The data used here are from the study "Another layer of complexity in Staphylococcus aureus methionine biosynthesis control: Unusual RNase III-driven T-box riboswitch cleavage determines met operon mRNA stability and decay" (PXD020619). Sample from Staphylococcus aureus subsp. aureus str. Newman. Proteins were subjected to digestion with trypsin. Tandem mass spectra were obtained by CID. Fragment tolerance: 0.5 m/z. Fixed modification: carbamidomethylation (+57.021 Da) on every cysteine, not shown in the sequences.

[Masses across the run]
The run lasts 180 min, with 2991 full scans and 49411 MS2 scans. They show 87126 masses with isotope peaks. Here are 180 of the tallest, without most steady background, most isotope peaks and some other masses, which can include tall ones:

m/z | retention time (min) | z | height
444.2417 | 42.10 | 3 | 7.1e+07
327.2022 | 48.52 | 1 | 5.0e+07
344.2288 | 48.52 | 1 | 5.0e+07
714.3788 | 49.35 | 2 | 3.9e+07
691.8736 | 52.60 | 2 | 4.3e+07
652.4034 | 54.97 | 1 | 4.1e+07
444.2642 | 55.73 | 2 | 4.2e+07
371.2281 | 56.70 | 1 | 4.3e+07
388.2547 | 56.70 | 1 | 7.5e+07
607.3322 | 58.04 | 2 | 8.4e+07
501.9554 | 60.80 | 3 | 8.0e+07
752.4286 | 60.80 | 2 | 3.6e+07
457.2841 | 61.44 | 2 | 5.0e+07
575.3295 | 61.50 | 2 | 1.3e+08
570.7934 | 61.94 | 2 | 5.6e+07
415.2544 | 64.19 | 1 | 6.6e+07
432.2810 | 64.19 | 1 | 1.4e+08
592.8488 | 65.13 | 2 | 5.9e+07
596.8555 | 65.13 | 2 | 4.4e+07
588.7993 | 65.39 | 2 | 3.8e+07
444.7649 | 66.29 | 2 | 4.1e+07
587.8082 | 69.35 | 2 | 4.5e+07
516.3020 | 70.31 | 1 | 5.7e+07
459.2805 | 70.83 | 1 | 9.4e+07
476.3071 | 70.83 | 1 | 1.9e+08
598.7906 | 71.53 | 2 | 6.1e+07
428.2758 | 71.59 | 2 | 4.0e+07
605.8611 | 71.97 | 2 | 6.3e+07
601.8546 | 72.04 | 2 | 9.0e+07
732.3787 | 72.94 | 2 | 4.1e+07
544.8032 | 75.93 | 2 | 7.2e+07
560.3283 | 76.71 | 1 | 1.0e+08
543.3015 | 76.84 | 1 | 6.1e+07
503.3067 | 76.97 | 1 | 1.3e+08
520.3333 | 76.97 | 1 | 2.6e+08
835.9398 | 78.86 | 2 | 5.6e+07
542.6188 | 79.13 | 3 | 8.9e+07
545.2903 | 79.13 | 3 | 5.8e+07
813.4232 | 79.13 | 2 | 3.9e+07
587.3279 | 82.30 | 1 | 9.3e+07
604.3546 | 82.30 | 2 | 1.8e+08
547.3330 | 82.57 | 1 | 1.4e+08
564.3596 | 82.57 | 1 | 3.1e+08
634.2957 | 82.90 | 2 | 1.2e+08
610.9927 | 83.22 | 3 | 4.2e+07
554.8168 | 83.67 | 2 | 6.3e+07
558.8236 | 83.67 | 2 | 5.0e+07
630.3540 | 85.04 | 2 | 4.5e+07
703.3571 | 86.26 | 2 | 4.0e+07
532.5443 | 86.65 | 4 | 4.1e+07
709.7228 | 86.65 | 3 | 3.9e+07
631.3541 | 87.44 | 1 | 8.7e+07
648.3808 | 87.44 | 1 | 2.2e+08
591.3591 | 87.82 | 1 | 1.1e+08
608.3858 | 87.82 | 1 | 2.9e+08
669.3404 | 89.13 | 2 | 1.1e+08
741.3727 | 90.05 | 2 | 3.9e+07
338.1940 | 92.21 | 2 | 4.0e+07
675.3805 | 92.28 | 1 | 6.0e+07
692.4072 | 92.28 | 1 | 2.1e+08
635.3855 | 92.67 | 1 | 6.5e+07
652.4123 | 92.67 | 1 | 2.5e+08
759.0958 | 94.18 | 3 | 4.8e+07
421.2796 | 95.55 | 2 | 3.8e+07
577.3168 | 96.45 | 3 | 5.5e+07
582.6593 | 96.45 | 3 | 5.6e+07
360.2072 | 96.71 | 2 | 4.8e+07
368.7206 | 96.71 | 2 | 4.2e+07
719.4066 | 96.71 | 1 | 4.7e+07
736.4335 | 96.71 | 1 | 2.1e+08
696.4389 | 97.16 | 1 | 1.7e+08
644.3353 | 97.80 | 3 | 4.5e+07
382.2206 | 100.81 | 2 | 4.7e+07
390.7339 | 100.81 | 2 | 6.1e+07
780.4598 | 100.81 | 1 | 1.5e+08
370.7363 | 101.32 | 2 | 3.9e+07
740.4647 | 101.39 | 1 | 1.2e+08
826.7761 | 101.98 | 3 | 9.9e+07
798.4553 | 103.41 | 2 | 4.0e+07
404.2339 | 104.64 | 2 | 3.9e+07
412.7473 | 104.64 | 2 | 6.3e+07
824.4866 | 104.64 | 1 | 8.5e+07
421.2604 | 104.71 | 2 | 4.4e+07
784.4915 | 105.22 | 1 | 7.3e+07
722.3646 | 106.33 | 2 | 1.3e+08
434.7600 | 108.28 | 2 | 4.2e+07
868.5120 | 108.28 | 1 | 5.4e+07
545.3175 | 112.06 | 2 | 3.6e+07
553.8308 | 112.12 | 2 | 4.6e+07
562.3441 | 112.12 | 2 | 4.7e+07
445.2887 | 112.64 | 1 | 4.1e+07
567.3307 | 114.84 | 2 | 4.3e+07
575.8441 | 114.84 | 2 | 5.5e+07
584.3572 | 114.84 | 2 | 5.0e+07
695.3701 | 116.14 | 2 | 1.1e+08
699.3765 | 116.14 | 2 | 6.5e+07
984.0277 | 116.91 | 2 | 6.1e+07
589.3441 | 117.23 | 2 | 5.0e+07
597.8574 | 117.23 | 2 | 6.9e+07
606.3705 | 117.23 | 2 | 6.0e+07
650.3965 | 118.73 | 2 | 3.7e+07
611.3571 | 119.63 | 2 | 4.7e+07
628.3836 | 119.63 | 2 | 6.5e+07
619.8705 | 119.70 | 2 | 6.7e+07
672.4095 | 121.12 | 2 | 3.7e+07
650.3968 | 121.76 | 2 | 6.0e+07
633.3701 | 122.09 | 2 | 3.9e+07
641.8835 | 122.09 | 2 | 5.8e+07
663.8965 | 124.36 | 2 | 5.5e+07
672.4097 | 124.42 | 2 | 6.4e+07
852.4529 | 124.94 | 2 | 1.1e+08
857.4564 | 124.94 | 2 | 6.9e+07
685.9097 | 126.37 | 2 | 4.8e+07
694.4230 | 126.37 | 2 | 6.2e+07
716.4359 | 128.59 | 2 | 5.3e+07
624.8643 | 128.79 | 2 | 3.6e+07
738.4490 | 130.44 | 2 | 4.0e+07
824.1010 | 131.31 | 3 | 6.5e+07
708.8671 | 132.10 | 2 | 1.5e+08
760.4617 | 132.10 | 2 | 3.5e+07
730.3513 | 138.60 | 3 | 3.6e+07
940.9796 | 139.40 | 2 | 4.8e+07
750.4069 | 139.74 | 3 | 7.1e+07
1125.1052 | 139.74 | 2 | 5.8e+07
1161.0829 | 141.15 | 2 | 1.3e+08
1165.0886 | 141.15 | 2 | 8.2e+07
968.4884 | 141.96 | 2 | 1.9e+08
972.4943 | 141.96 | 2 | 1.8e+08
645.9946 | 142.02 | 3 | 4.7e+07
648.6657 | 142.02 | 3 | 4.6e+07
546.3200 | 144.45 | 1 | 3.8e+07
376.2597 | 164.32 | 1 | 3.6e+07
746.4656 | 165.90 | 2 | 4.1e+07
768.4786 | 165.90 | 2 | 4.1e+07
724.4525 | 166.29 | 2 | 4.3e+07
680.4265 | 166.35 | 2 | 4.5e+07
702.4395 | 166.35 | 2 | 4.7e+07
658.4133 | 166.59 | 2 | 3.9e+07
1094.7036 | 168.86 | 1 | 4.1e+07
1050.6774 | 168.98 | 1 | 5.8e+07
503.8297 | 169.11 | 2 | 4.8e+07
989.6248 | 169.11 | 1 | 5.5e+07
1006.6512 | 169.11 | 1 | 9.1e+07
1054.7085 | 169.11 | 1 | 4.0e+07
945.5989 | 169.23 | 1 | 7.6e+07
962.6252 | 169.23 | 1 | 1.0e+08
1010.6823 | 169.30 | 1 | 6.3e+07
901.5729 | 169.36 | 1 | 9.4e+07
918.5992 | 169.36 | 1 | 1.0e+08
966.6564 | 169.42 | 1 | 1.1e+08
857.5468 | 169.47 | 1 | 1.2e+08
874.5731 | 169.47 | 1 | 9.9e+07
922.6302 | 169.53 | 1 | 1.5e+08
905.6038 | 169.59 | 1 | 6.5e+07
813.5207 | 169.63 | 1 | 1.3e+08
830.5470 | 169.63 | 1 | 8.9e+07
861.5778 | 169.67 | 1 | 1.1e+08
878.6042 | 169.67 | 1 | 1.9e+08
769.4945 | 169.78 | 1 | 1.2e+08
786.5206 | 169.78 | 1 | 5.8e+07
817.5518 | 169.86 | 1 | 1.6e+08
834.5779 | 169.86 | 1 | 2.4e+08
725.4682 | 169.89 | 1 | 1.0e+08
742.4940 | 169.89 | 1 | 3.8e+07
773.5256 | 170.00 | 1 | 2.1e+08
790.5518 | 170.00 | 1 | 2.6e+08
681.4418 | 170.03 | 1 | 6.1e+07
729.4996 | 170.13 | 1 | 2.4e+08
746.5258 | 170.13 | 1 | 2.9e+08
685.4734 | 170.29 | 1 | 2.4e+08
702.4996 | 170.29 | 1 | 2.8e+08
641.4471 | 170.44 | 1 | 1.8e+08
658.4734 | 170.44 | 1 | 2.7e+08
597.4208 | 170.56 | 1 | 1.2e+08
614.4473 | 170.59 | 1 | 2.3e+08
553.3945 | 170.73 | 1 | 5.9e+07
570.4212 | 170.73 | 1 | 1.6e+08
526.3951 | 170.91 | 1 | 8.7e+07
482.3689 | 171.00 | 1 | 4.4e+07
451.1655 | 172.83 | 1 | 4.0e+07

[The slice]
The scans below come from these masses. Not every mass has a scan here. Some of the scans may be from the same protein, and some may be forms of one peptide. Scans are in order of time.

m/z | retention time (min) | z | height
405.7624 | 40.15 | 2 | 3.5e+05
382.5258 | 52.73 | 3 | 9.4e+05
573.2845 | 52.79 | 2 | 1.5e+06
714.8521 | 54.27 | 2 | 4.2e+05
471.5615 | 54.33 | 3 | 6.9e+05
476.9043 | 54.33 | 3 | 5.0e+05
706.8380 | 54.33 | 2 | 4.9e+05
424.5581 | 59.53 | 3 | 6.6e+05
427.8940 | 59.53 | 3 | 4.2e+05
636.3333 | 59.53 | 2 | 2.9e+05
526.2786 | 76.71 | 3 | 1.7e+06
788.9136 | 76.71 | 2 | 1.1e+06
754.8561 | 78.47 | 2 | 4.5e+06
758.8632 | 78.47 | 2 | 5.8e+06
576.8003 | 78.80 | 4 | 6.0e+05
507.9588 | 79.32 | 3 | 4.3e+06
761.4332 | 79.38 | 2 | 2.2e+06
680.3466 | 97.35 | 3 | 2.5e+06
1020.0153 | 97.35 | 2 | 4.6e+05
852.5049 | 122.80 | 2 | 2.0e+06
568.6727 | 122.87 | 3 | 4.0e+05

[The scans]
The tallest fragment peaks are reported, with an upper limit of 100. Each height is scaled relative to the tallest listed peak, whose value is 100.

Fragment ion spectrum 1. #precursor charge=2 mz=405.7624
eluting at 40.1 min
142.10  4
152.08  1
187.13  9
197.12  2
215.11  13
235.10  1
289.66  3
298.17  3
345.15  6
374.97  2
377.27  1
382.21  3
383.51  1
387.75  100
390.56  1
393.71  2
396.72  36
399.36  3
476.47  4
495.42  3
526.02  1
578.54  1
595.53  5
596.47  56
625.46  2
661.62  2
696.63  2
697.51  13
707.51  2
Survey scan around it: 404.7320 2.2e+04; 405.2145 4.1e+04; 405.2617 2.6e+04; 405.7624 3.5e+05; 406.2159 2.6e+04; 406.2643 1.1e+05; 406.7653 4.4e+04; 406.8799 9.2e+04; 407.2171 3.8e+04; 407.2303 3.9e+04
Marked peaks: a2 at 187.13, b2 at 215.11, b3-H2O at 298.17, y4 at 382.21, parent-H2O²⁺ at 396.72, y5 at 495.42, y6 at 596.47, y7 at 697.51
Putative IDs: {"ITTIGGIK[Label:13C(6)15N(2)]": "99%"}
Source protein: Preprotein translocase, YajC subunit (NWMN_1540, A0A0H3KGW9)

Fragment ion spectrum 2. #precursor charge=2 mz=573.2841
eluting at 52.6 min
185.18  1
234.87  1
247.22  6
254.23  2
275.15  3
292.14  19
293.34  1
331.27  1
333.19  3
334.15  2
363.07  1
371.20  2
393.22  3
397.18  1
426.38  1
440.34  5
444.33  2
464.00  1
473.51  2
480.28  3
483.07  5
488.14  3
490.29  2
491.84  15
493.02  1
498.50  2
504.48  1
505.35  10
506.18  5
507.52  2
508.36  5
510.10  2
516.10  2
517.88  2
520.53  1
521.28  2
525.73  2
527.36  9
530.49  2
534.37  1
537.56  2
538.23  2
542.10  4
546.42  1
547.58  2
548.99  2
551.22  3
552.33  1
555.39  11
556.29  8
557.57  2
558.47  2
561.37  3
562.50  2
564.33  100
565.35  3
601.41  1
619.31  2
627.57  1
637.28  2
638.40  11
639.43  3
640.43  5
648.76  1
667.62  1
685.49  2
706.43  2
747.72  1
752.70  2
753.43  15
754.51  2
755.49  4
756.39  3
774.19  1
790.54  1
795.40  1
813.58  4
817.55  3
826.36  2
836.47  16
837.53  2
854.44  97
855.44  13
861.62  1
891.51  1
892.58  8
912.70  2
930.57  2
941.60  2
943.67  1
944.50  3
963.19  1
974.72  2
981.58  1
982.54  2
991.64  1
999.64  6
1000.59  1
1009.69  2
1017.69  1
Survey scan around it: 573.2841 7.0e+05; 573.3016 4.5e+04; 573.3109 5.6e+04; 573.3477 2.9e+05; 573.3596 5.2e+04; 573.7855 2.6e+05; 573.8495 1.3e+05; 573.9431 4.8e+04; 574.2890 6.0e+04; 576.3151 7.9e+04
Marked peaks: b2-NH3 at 275.15, b2 at 292.14, y2 at 333.19, b3 at 393.22, y3 at 480.28, b4-H2O at 490.29, y8²⁺ at 491.84, b4 at 508.36, b5-H2O at 561.37, parent-H2O²⁺ at 564.33, y5 at 638.40, y5 isotope at 639.43, y6 at 753.43, y6 isotope at 754.51, b7 at 813.58, y7-H2O at 836.47, y7 at 854.44, y7 isotope at 855.44, b8 at 999.64, b8 isotope at 1000.59
Putative IDs: {"YKTDASFWK": "99%"}
Source protein: Thioredoxin (ACR79_12645, W8UWE2)

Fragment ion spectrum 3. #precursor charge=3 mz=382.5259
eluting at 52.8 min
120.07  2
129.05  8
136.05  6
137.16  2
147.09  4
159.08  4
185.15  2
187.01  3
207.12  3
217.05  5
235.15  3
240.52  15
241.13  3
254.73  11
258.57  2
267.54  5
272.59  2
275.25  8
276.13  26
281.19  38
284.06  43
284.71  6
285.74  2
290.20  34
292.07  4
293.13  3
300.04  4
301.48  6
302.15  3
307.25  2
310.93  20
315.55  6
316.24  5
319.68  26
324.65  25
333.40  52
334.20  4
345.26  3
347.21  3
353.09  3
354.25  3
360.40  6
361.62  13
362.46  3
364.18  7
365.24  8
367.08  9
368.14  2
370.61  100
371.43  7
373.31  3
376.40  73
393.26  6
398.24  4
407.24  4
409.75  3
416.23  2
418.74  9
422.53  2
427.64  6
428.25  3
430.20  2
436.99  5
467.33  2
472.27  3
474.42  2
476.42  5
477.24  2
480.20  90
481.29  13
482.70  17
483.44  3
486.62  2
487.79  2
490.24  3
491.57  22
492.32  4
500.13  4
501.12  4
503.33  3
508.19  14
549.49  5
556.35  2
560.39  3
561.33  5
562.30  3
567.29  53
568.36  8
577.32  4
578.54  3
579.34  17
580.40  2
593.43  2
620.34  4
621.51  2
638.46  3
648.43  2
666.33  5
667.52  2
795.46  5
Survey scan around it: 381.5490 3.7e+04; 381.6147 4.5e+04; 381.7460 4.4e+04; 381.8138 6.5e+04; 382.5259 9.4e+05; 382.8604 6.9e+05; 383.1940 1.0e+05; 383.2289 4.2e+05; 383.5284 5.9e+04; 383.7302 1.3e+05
The same neutral mass as scan 2, at another charge and at about the same time. Recurring here: that scan's b2, b3, b4 and y3.
Marked peaks: F immonium at 120.07, y1 at 147.09, W immonium at 159.08, y3²⁺ at 240.52, b4²⁺ at 254.73, y4-H2O²⁺ or b2-NH3 at 275.25, b5-H2O²⁺ at 281.19, y4²⁺ at 284.06, b5²⁺ at 290.20, b2 at 292.07, y5-H2O²⁺ at 310.93, y5²⁺ at 319.68, b6-H2O²⁺ at 324.65, y2 or b6²⁺ at 333.40, b3 at 393.26, y7-H2O²⁺ at 418.74, y3 at 480.20, y3 isotope at 481.29, y8²⁺ or b8-H2O²⁺ at 491.57, b4 at 508.19, y4 at 567.29, y4 isotope at 568.36, b5 at 579.34, b5 isotope at 580.40, b6 at 666.33, b6 isotope at 667.52
Putative IDs: {"YKTDASFWK": "99%"}
Source protein: Thioredoxin (ACR79_12645, W8UWE2)

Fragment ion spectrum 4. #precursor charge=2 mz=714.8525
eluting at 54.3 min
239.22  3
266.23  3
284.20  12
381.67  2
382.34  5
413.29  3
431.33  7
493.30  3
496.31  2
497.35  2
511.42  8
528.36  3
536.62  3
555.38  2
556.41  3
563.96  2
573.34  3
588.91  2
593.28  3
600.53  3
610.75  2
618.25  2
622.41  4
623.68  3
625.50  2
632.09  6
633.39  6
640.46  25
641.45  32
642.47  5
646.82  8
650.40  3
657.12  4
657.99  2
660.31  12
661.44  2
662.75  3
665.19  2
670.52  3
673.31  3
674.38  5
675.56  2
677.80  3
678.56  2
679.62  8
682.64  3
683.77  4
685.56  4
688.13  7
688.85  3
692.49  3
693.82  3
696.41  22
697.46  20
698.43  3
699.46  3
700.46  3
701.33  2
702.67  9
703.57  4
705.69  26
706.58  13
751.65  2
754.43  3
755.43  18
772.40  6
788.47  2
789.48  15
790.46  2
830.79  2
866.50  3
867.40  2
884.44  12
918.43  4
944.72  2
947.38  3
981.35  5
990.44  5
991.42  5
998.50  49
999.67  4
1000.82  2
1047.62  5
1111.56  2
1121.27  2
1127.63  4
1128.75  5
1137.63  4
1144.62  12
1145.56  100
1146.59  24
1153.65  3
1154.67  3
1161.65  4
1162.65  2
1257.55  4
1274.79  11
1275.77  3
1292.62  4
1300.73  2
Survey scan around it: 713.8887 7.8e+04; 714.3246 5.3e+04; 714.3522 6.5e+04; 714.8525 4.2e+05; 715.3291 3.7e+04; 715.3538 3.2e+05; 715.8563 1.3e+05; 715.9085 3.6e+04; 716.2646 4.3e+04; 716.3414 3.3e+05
Marked peaks: b2-H2O at 266.23, b2 at 284.20, y3 at 382.34, b3-H2O at 413.29, b3 at 431.33, y4-H2O at 493.30, y4 at 511.42, b4-NH3 at 528.36, y5-H2O at 622.41, y5 at 640.46, y10²⁺ at 641.45, b5 at 674.38, b5 isotope at 675.56, parent-H2O²⁺ at 705.69, y6 at 755.43, b6-NH3 at 772.40, b6 at 789.48, b6 isotope at 790.46, y7-H2O at 866.50, y7 at 884.44, b7 at 918.43, y8 at 998.50, y8 isotope at 999.67, b8 at 1047.62, y9-H2O at 1127.63, b9-NH3 at 1144.62, y9 at 1145.56, y9 isotope at 1146.59, b9 at 1161.65, b9 isotope at 1162.65, b10 at 1274.79, b10 isotope at 1275.77
Putative IDs: {"FK[Label:13C(6)15N(2)]FNEDEENLK[Label:13C(6)15N(2)]": "99%"}
Source protein: ATP-dependent Clp protease ATP-binding subunit ClpX (clpX, A6QHK8)

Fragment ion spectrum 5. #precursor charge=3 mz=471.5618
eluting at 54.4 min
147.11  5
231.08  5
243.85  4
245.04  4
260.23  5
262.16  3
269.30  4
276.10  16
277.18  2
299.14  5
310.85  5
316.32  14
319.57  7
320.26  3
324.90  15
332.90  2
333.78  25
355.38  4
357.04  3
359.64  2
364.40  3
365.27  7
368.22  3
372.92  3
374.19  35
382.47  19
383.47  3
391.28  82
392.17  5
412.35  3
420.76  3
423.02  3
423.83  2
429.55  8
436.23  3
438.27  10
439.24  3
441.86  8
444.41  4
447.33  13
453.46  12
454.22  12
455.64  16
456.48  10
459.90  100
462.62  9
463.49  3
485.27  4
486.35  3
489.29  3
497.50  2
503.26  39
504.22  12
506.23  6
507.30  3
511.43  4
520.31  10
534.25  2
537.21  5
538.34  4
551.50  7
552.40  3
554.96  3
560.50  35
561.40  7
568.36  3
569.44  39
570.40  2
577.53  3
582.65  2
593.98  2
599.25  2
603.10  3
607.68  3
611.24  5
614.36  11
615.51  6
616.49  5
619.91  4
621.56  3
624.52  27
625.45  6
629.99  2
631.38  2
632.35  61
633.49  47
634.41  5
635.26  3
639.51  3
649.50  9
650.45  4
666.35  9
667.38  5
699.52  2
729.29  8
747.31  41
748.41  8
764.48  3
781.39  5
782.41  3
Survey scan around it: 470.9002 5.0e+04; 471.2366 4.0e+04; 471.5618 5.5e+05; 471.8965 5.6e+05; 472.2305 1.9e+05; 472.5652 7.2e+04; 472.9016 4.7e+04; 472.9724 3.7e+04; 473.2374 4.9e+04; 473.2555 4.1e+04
Marked peaks: y1 at 147.11, y2 at 260.23, b2 at 276.10, b5²⁺ at 333.78, y3 at 374.19, b6²⁺ at 391.28, b7²⁺ at 455.64, y4 at 503.26, y4 isotope at 504.22, b8²⁺ or b4-NH3 at 520.31, b4 at 537.21, y9²⁺ at 569.44, y5 at 632.35, b5 at 666.35, b5 isotope at 667.38, y6 at 747.31, y6 isotope at 748.41, b6 at 781.39, b6 isotope at 782.41
Putative IDs: {"FKFNEDEENLK": "99%"}
Source protein: ATP-dependent Clp protease ATP-binding subunit ClpX (clpX, A6QHK8)

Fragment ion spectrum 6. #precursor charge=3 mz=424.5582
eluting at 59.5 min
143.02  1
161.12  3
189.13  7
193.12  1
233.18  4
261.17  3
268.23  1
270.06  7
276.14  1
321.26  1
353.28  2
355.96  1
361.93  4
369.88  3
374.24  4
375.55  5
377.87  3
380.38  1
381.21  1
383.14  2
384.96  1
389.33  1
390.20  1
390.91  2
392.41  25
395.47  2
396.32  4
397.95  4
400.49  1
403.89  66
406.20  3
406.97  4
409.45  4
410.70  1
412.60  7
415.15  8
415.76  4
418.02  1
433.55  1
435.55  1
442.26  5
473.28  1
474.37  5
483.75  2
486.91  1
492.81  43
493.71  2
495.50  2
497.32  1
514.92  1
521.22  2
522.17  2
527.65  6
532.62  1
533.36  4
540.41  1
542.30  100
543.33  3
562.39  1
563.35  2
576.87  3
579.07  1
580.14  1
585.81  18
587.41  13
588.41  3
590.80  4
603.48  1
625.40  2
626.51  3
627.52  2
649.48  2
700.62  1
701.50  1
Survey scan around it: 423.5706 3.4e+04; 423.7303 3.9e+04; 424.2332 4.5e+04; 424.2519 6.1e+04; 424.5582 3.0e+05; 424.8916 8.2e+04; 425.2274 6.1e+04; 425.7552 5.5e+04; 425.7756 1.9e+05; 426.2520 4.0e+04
Marked peaks: a2 at 161.12, b2 at 189.13, y6²⁺ at 377.87, y7²⁺ at 442.26, y8²⁺ at 492.81, y9²⁺ at 542.30, y10²⁺ at 585.81
Putative IDs: {"TSVTELTHLDR": "99%"}
Source protein: UDP-N-acetylglucosamine 1-carboxyvinyltransferase 1 (murA1, Q931H5)

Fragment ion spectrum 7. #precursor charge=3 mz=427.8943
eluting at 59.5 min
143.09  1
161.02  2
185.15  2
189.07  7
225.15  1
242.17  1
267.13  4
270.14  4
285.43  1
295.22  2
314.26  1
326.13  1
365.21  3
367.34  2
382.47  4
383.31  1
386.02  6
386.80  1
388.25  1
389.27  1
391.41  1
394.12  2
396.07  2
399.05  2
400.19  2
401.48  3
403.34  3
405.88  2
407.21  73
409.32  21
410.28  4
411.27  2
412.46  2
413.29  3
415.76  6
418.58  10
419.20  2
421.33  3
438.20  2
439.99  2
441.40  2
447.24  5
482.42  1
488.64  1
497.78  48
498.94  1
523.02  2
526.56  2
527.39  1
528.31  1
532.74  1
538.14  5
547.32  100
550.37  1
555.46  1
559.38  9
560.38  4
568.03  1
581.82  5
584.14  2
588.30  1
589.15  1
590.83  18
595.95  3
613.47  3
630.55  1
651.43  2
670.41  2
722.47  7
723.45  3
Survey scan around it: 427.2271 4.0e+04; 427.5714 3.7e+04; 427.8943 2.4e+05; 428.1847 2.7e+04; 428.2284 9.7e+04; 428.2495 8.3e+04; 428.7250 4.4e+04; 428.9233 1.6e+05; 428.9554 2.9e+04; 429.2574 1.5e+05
Compared with scan 6, the neutral mass is about 10.01 Da heavier. The peaks in common include that scan's b2. Moved by the same mass, divided by the ion's charge: scan 6's y7²⁺ to 447.24, y8²⁺ to 497.78, y9²⁺ to 547.32, y10²⁺ to 590.83.
Marked peaks: a2 at 161.02, b2 at 189.07, b3-H2O at 270.14, y3 at 413.29, y7²⁺ at 447.24, y8²⁺ at 497.78, y9²⁺ at 547.32, y10²⁺ at 590.83
Putative IDs: {"TSVTELTHLDR[Label:13C(6)15N(4)]": "99%"}
Source protein: UDP-N-acetylglucosamine 1-carboxyvinyltransferase 1 (murA1, Q931H5)

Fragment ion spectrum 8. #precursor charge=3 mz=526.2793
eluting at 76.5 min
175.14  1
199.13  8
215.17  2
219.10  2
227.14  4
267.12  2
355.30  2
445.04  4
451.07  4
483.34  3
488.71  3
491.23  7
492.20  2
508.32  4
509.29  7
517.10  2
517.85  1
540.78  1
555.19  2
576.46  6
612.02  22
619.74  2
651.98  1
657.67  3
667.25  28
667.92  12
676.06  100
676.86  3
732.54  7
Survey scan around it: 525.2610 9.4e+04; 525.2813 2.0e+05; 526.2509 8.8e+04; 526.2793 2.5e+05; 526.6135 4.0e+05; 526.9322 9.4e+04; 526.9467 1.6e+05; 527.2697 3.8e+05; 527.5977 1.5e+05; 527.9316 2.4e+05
Marked peaks: a2 at 199.13, b2 at 227.14, b3 at 355.30, y12³⁺ at 451.07, y8²⁺ at 483.34, y13³⁺ at 488.71, y10²⁺ at 576.46, y11²⁺ at 612.02, y12-NH3²⁺ or y12-H2O²⁺ at 667.25, y12²⁺ at 676.06, y13²⁺ at 732.54
Putative IDs: {"LIQAADFDIDKAEK": "90%"}
Source protein: ATP-dependent Clp protease ATP-binding subunit ClpX (clpX, A6QHK8)

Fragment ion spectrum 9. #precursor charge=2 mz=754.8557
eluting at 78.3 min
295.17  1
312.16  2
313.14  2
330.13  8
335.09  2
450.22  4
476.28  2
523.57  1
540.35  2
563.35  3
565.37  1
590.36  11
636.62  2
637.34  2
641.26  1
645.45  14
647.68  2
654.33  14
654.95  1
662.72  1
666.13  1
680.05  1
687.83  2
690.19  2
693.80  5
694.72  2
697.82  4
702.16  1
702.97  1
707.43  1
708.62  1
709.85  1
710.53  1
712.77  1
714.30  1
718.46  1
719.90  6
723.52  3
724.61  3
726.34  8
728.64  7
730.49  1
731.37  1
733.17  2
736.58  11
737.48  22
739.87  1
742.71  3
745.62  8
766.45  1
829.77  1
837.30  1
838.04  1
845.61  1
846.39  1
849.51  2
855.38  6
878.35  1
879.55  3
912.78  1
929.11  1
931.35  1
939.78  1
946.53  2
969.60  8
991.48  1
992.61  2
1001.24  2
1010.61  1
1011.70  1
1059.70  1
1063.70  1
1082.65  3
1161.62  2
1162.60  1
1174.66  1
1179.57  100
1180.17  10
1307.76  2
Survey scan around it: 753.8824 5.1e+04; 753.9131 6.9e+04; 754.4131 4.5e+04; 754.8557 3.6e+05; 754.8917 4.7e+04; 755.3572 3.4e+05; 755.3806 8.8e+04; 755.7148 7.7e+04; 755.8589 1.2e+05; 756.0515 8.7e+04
Marked peaks: b3-H2O at 312.16, b3 at 330.13, y4 at 450.22, y5 at 563.35, y10²⁺ at 590.36, y11-H2O²⁺ at 645.45, b6 at 654.33, y12²⁺ at 697.82, y6 at 726.34, y7 at 855.38, b8 at 946.53, y8 at 969.60, y9 at 1082.65, y10 at 1179.57, y11 at 1307.76
Putative IDs: {"NSQPLNEYIDGMK": "99%"}
Source protein: Thioredoxin (ACR79_12645, W8UWE2)

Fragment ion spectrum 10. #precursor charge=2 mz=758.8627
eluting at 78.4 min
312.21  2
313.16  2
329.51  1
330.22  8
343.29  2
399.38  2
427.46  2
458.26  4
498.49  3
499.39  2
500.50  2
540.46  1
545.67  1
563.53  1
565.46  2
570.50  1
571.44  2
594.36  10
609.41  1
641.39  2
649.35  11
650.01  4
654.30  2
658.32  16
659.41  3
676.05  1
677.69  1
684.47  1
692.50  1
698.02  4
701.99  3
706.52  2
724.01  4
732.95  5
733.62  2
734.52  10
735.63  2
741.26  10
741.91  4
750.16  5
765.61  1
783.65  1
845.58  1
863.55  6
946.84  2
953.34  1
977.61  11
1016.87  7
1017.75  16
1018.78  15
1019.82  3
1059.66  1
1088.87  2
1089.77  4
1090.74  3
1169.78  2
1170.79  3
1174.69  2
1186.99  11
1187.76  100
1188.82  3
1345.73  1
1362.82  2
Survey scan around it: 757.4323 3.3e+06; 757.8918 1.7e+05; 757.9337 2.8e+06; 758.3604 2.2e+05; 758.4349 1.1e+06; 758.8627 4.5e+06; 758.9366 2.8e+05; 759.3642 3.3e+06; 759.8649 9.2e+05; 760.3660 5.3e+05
Against scan 9, the neutral mass is about 8.01 Da heavier. Recurring here: scan 9's b3. Shifted by that mass: scan 9's y4 to 458.26, y5 to 571.44, y6 to 734.52, y7 to 863.55, y8 to 977.61.
Marked peaks: b3-NH3 at 313.16, b3 at 330.22, y3 at 343.29, a4 at 399.38, y4 at 458.26, y5 at 571.44, y10²⁺ at 594.36, y11-H2O²⁺ at 649.35, y11²⁺ at 658.32, y12²⁺ at 701.99, y6 at 734.52, y6 isotope at 735.63, parent-H2O²⁺ at 750.16, y7 at 863.55, y8 at 977.61, b9 at 1059.66, y10-NH3 at 1170.79, b10 at 1174.69, y10 at 1187.76, y10 isotope at 1188.82
Putative IDs: {"NSQPLNEYIDGMK[Label:13C(6)15N(2)]": "99%"}
Source protein: Thioredoxin (ACR79_12645, W8UWE2)

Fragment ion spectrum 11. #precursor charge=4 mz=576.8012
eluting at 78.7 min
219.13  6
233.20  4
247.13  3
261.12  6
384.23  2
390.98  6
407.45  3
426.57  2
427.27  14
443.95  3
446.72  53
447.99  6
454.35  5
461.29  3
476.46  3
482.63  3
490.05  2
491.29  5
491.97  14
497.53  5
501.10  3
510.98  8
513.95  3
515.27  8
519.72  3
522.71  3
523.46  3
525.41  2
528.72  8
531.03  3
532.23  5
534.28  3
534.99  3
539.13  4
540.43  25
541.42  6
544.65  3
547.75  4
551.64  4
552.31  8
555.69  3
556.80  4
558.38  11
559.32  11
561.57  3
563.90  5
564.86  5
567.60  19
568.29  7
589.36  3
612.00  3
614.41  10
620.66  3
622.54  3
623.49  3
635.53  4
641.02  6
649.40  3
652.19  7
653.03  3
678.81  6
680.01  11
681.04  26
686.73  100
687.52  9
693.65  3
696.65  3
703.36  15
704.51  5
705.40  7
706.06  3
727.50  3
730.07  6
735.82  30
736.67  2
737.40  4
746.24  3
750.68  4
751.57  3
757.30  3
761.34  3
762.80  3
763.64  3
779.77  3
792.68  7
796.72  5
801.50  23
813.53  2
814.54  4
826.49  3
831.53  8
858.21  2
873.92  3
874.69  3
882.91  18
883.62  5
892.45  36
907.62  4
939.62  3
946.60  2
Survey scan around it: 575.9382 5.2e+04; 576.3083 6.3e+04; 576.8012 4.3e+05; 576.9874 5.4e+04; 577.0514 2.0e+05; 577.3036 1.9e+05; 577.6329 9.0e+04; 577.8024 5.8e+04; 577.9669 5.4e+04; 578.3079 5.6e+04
Marked peaks: b2 at 247.13, b3 at 384.23, y4 at 427.27, b12³⁺ at 491.97, y5 at 540.43, y5 isotope at 541.42, b10-H2O²⁺ at 614.41, b11²⁺ at 680.01, y17³⁺ at 686.73, y6 at 703.36, y6 isotope at 704.51, y18³⁺ at 735.82, b13²⁺ at 801.50, y7 at 831.53, b14²⁺ at 882.91, y8 at 946.60
Putative IDs: {"VFHR[Label:13C(6)15N(4)]DDDTK[Label:13C(6)15N(2)]LIDQYLTNGK[Label:13C(6)15N(2)]": "99%"}
Source protein: Thioredoxin (ACR79_12645, W8UWE2)

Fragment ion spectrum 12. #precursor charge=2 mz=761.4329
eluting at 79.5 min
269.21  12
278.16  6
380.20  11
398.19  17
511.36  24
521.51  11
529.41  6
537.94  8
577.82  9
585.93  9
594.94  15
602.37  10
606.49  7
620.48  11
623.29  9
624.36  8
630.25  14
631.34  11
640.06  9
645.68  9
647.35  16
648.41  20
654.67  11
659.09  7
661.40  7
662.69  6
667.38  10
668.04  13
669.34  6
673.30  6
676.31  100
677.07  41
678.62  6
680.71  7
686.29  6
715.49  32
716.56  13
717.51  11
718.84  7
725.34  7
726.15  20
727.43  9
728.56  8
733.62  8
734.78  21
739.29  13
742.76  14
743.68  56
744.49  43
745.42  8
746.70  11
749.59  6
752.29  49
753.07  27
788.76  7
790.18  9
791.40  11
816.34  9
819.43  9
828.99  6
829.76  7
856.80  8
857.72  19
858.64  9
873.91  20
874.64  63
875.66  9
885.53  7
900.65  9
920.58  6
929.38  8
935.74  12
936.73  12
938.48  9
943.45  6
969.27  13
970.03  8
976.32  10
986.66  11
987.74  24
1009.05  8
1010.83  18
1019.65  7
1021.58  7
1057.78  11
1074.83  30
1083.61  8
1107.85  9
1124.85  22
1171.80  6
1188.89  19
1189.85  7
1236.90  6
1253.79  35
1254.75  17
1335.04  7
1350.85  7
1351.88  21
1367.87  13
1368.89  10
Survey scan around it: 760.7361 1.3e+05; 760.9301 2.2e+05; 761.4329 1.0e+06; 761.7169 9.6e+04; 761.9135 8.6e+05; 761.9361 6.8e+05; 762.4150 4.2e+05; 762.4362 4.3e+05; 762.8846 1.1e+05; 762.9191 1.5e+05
Marked peaks: y2 at 269.21, y3 at 398.19, y4 at 511.36, y9²⁺ at 537.94, y10²⁺ at 594.94, a6 at 620.48, b6 at 648.41, y11²⁺ at 676.31, y12²⁺ at 726.15, parent-H2O²⁺ at 752.29, y7 at 874.64, y8 at 987.74, y9 at 1074.83, b10 at 1124.85, y10-NH3 at 1171.80, y10 at 1188.89, y10 isotope at 1189.85, b11-NH3 at 1236.90, b11 at 1253.79, b11 isotope at 1254.75, b12-NH3 at 1350.85, y11 at 1351.88, b12 at 1367.87, b12 isotope at 1368.89
Putative IDs: {"AVYNSILNK[Label:13C(6)15N(2)]LENK[Label:13C(6)15N(2)]": "99%"}
Source protein: Thioredoxin (ACR79_12645, W8UWE2)

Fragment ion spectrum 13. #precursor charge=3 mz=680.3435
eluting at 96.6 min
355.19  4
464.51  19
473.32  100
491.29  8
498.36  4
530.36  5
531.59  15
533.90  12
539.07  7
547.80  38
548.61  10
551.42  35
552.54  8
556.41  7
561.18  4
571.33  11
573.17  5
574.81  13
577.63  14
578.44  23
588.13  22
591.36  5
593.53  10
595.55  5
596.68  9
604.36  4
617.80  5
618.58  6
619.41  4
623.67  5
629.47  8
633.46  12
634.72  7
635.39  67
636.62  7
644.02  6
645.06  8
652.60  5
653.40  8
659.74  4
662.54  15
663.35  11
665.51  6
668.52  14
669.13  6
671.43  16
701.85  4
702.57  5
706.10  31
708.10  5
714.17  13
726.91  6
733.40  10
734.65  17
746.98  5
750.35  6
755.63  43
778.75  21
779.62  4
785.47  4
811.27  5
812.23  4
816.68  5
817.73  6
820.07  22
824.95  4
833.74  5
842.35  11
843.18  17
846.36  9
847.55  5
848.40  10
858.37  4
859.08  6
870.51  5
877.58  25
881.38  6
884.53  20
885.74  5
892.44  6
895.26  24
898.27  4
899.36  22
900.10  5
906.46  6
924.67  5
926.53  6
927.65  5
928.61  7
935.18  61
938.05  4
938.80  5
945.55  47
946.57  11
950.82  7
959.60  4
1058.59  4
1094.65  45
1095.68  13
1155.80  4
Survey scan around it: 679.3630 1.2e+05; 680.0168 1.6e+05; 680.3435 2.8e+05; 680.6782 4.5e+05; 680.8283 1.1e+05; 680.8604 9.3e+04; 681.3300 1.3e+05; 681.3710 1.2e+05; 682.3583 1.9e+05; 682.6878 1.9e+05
Marked peaks: y9-H2O²⁺ at 464.51, y9²⁺ or y4-H2O at 473.32, b5 at 530.36, b10²⁺ at 547.80, y11²⁺ at 578.44, b11²⁺ at 596.68, b6 at 629.47, b12²⁺ at 653.40, y13²⁺ at 706.10, y7 at 734.65, y14²⁺ at 755.63, b7 at 785.47, y15²⁺ at 820.07, y8 at 848.40, y16²⁺ at 877.58, b8 at 884.53, y17²⁺ at 935.18, y9 at 945.55, y9 isotope at 946.57, y10 at 1058.59, b10 at 1094.65, b10 isotope at 1095.68, y11 at 1155.80
Putative IDs: {"GLDDEVRVPLPNGGEMNVK": "99%"}
Source protein: Transcription elongation factor GreA (greA, A6QHF1)

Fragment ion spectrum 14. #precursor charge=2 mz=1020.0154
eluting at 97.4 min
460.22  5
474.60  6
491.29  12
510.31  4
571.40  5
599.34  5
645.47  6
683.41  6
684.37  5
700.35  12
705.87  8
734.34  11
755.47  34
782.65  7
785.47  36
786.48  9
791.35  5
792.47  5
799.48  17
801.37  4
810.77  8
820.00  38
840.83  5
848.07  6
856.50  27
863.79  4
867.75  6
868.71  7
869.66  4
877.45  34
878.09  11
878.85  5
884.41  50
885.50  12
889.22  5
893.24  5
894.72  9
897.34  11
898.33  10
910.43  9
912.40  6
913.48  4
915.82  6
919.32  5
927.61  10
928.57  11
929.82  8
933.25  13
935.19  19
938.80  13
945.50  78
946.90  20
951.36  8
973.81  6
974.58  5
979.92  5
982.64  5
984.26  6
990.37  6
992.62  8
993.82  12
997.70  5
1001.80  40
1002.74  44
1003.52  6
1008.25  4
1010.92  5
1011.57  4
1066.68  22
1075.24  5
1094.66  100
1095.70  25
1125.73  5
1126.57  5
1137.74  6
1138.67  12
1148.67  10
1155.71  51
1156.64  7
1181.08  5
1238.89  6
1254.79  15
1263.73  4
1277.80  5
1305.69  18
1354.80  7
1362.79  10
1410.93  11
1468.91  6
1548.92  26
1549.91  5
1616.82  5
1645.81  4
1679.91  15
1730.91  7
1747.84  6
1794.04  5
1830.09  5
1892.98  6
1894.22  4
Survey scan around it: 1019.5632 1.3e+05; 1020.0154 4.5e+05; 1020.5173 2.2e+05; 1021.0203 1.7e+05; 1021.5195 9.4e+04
Same neutral mass as scan 13, at another charge. The peaks in common include scan 13's b10, y7, y9, y11, y14²⁺, y15²⁺, y16²⁺ and y17²⁺.
Marked peaks: y4 at 491.29, y7 at 734.34, y14²⁺ at 755.47, b7 at 785.47, b7 isotope at 786.48, y15²⁺ at 820.00, a8 at 856.50, y16²⁺ at 877.45, b8 at 884.41, b8 isotope at 885.50, y9-H2O at 927.61, y9-NH3 at 928.57, y17²⁺ at 935.19, y9 at 945.50, a10 at 1066.68, b10 at 1094.66, b10 isotope at 1095.70, y11-H2O at 1137.74, y11-NH3 at 1138.67, y11 at 1155.71, y11 isotope at 1156.64, y12 at 1254.79, a12 at 1277.80, b12 at 1305.69, b13 at 1362.79, y13 at 1410.93, b15 at 1548.92, b15 isotope at 1549.91, b16 at 1679.91, b17 at 1794.04, b18 at 1892.98
Putative IDs: {"GLDDEVRVPLPNGGEMNVK": "99%"}
Source protein: Transcription elongation factor GreA (greA, A6QHF1)

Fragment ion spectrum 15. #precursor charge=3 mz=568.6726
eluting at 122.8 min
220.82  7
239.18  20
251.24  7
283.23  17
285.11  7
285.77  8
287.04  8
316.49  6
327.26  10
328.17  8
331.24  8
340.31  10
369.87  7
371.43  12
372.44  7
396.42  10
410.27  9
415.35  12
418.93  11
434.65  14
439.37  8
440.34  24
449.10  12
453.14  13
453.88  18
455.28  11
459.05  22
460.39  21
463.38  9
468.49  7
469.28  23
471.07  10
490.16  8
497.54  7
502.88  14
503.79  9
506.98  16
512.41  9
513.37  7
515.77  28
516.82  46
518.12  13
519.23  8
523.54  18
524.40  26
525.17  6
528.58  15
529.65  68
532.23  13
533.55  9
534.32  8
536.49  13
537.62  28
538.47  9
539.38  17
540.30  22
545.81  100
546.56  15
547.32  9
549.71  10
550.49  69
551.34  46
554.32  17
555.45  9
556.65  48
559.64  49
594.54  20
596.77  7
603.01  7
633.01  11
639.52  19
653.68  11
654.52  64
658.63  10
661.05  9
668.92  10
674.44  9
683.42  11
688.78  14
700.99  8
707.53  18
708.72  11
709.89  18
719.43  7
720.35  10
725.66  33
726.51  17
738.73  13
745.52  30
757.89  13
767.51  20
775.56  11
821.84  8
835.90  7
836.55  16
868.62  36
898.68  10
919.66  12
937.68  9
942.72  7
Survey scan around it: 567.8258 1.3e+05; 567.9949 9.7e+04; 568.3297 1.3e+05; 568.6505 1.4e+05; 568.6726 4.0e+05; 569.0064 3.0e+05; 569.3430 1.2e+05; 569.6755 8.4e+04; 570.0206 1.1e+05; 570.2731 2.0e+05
Marked peaks: y4²⁺ at 220.82, y2-NH3 at 251.24, b8²⁺ at 418.93, y4 at 440.34, b10-H2O²⁺ at 516.82, y5 at 539.38, b12²⁺ at 633.01, y6 at 654.52, b13²⁺ at 683.42, b7 at 707.53, y7 at 767.51, b15²⁺ at 775.56, b8 at 836.55, y8 at 868.62, b9 at 937.68
Putative IDs: {"VPIVANLETLDVTALK[Label:13C(6)15N(2)]": "85%"}
Source protein: ATP-dependent Clp protease ATP-binding subunit ClpX (clpX, A6QHK8)

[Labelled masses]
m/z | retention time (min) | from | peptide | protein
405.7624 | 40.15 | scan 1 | ITTIGGIK[Label:13C(6)15N(2)] | Preprotein translocase, YajC subunit (A0A0H3KGW9)
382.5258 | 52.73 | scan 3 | YKTDASFWK | Thioredoxin (W8UWE2)
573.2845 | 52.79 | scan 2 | YKTDASFWK | Thioredoxin (W8UWE2)
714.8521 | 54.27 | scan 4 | FK[Label:13C(6)15N(2)]FNEDEENLK[Label:13C(6)15N(2)] | clpX
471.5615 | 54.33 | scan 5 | FKFNEDEENLK | clpX
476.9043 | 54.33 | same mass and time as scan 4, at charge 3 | FK[Label:13C(6)15N(2)]FNEDEENLK[Label:13C(6)15N(2)] | clpX
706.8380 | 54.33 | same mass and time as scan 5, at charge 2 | FKFNEDEENLK | clpX
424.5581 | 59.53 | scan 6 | TSVTELTHLDR | murA1
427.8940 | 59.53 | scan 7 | TSVTELTHLDR[Label:13C(6)15N(4)] | murA1
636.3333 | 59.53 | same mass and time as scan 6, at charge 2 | TSVTELTHLDR | murA1
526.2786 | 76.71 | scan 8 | LIQAADFDIDKAEK | clpX
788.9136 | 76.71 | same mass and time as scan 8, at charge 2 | LIQAADFDIDKAEK | clpX
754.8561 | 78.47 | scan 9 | NSQPLNEYIDGMK | Thioredoxin (W8UWE2)
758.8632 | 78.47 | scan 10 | NSQPLNEYIDGMK[Label:13C(6)15N(2)] | Thioredoxin (W8UWE2)
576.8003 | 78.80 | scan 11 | VFHR[Label:13C(6)15N(4)]DDDTK[Label:13C(6)15N(2)]LIDQYLTNGK[Label:13C(6)15N(2)] | Thioredoxin (W8UWE2)
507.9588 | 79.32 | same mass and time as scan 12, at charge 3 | AVYNSILNK[Label:13C(6)15N(2)]LENK[Label:13C(6)15N(2)] | Thioredoxin (W8UWE2)
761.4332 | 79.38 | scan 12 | AVYNSILNK[Label:13C(6)15N(2)]LENK[Label:13C(6)15N(2)] | Thioredoxin (W8UWE2)
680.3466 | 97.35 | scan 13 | GLDDEVRVPLPNGGEMNVK | greA
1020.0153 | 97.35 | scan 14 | GLDDEVRVPLPNGGEMNVK | greA
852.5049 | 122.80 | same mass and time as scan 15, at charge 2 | VPIVANLETLDVTALK[Label:13C(6)15N(2)] | clpX
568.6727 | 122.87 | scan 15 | VPIVANLETLDVTALK[Label:13C(6)15N(2)] | clpX

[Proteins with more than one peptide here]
- Scans 2, 3, 9, 10, 11 and 12: 4 peptides of Thioredoxin (ACR79_12645, W8UWE2). These scans cover residues 10-22, 86-104 and 166-187 of its 187 residues.
- Scans 4, 5, 8 and 15: 3 peptides of ATP-dependent Clp protease ATP-binding subunit ClpX (clpX, A6QHK8). These scans cover residues 2-12, 163-176 and 302-317 of its 420 residues.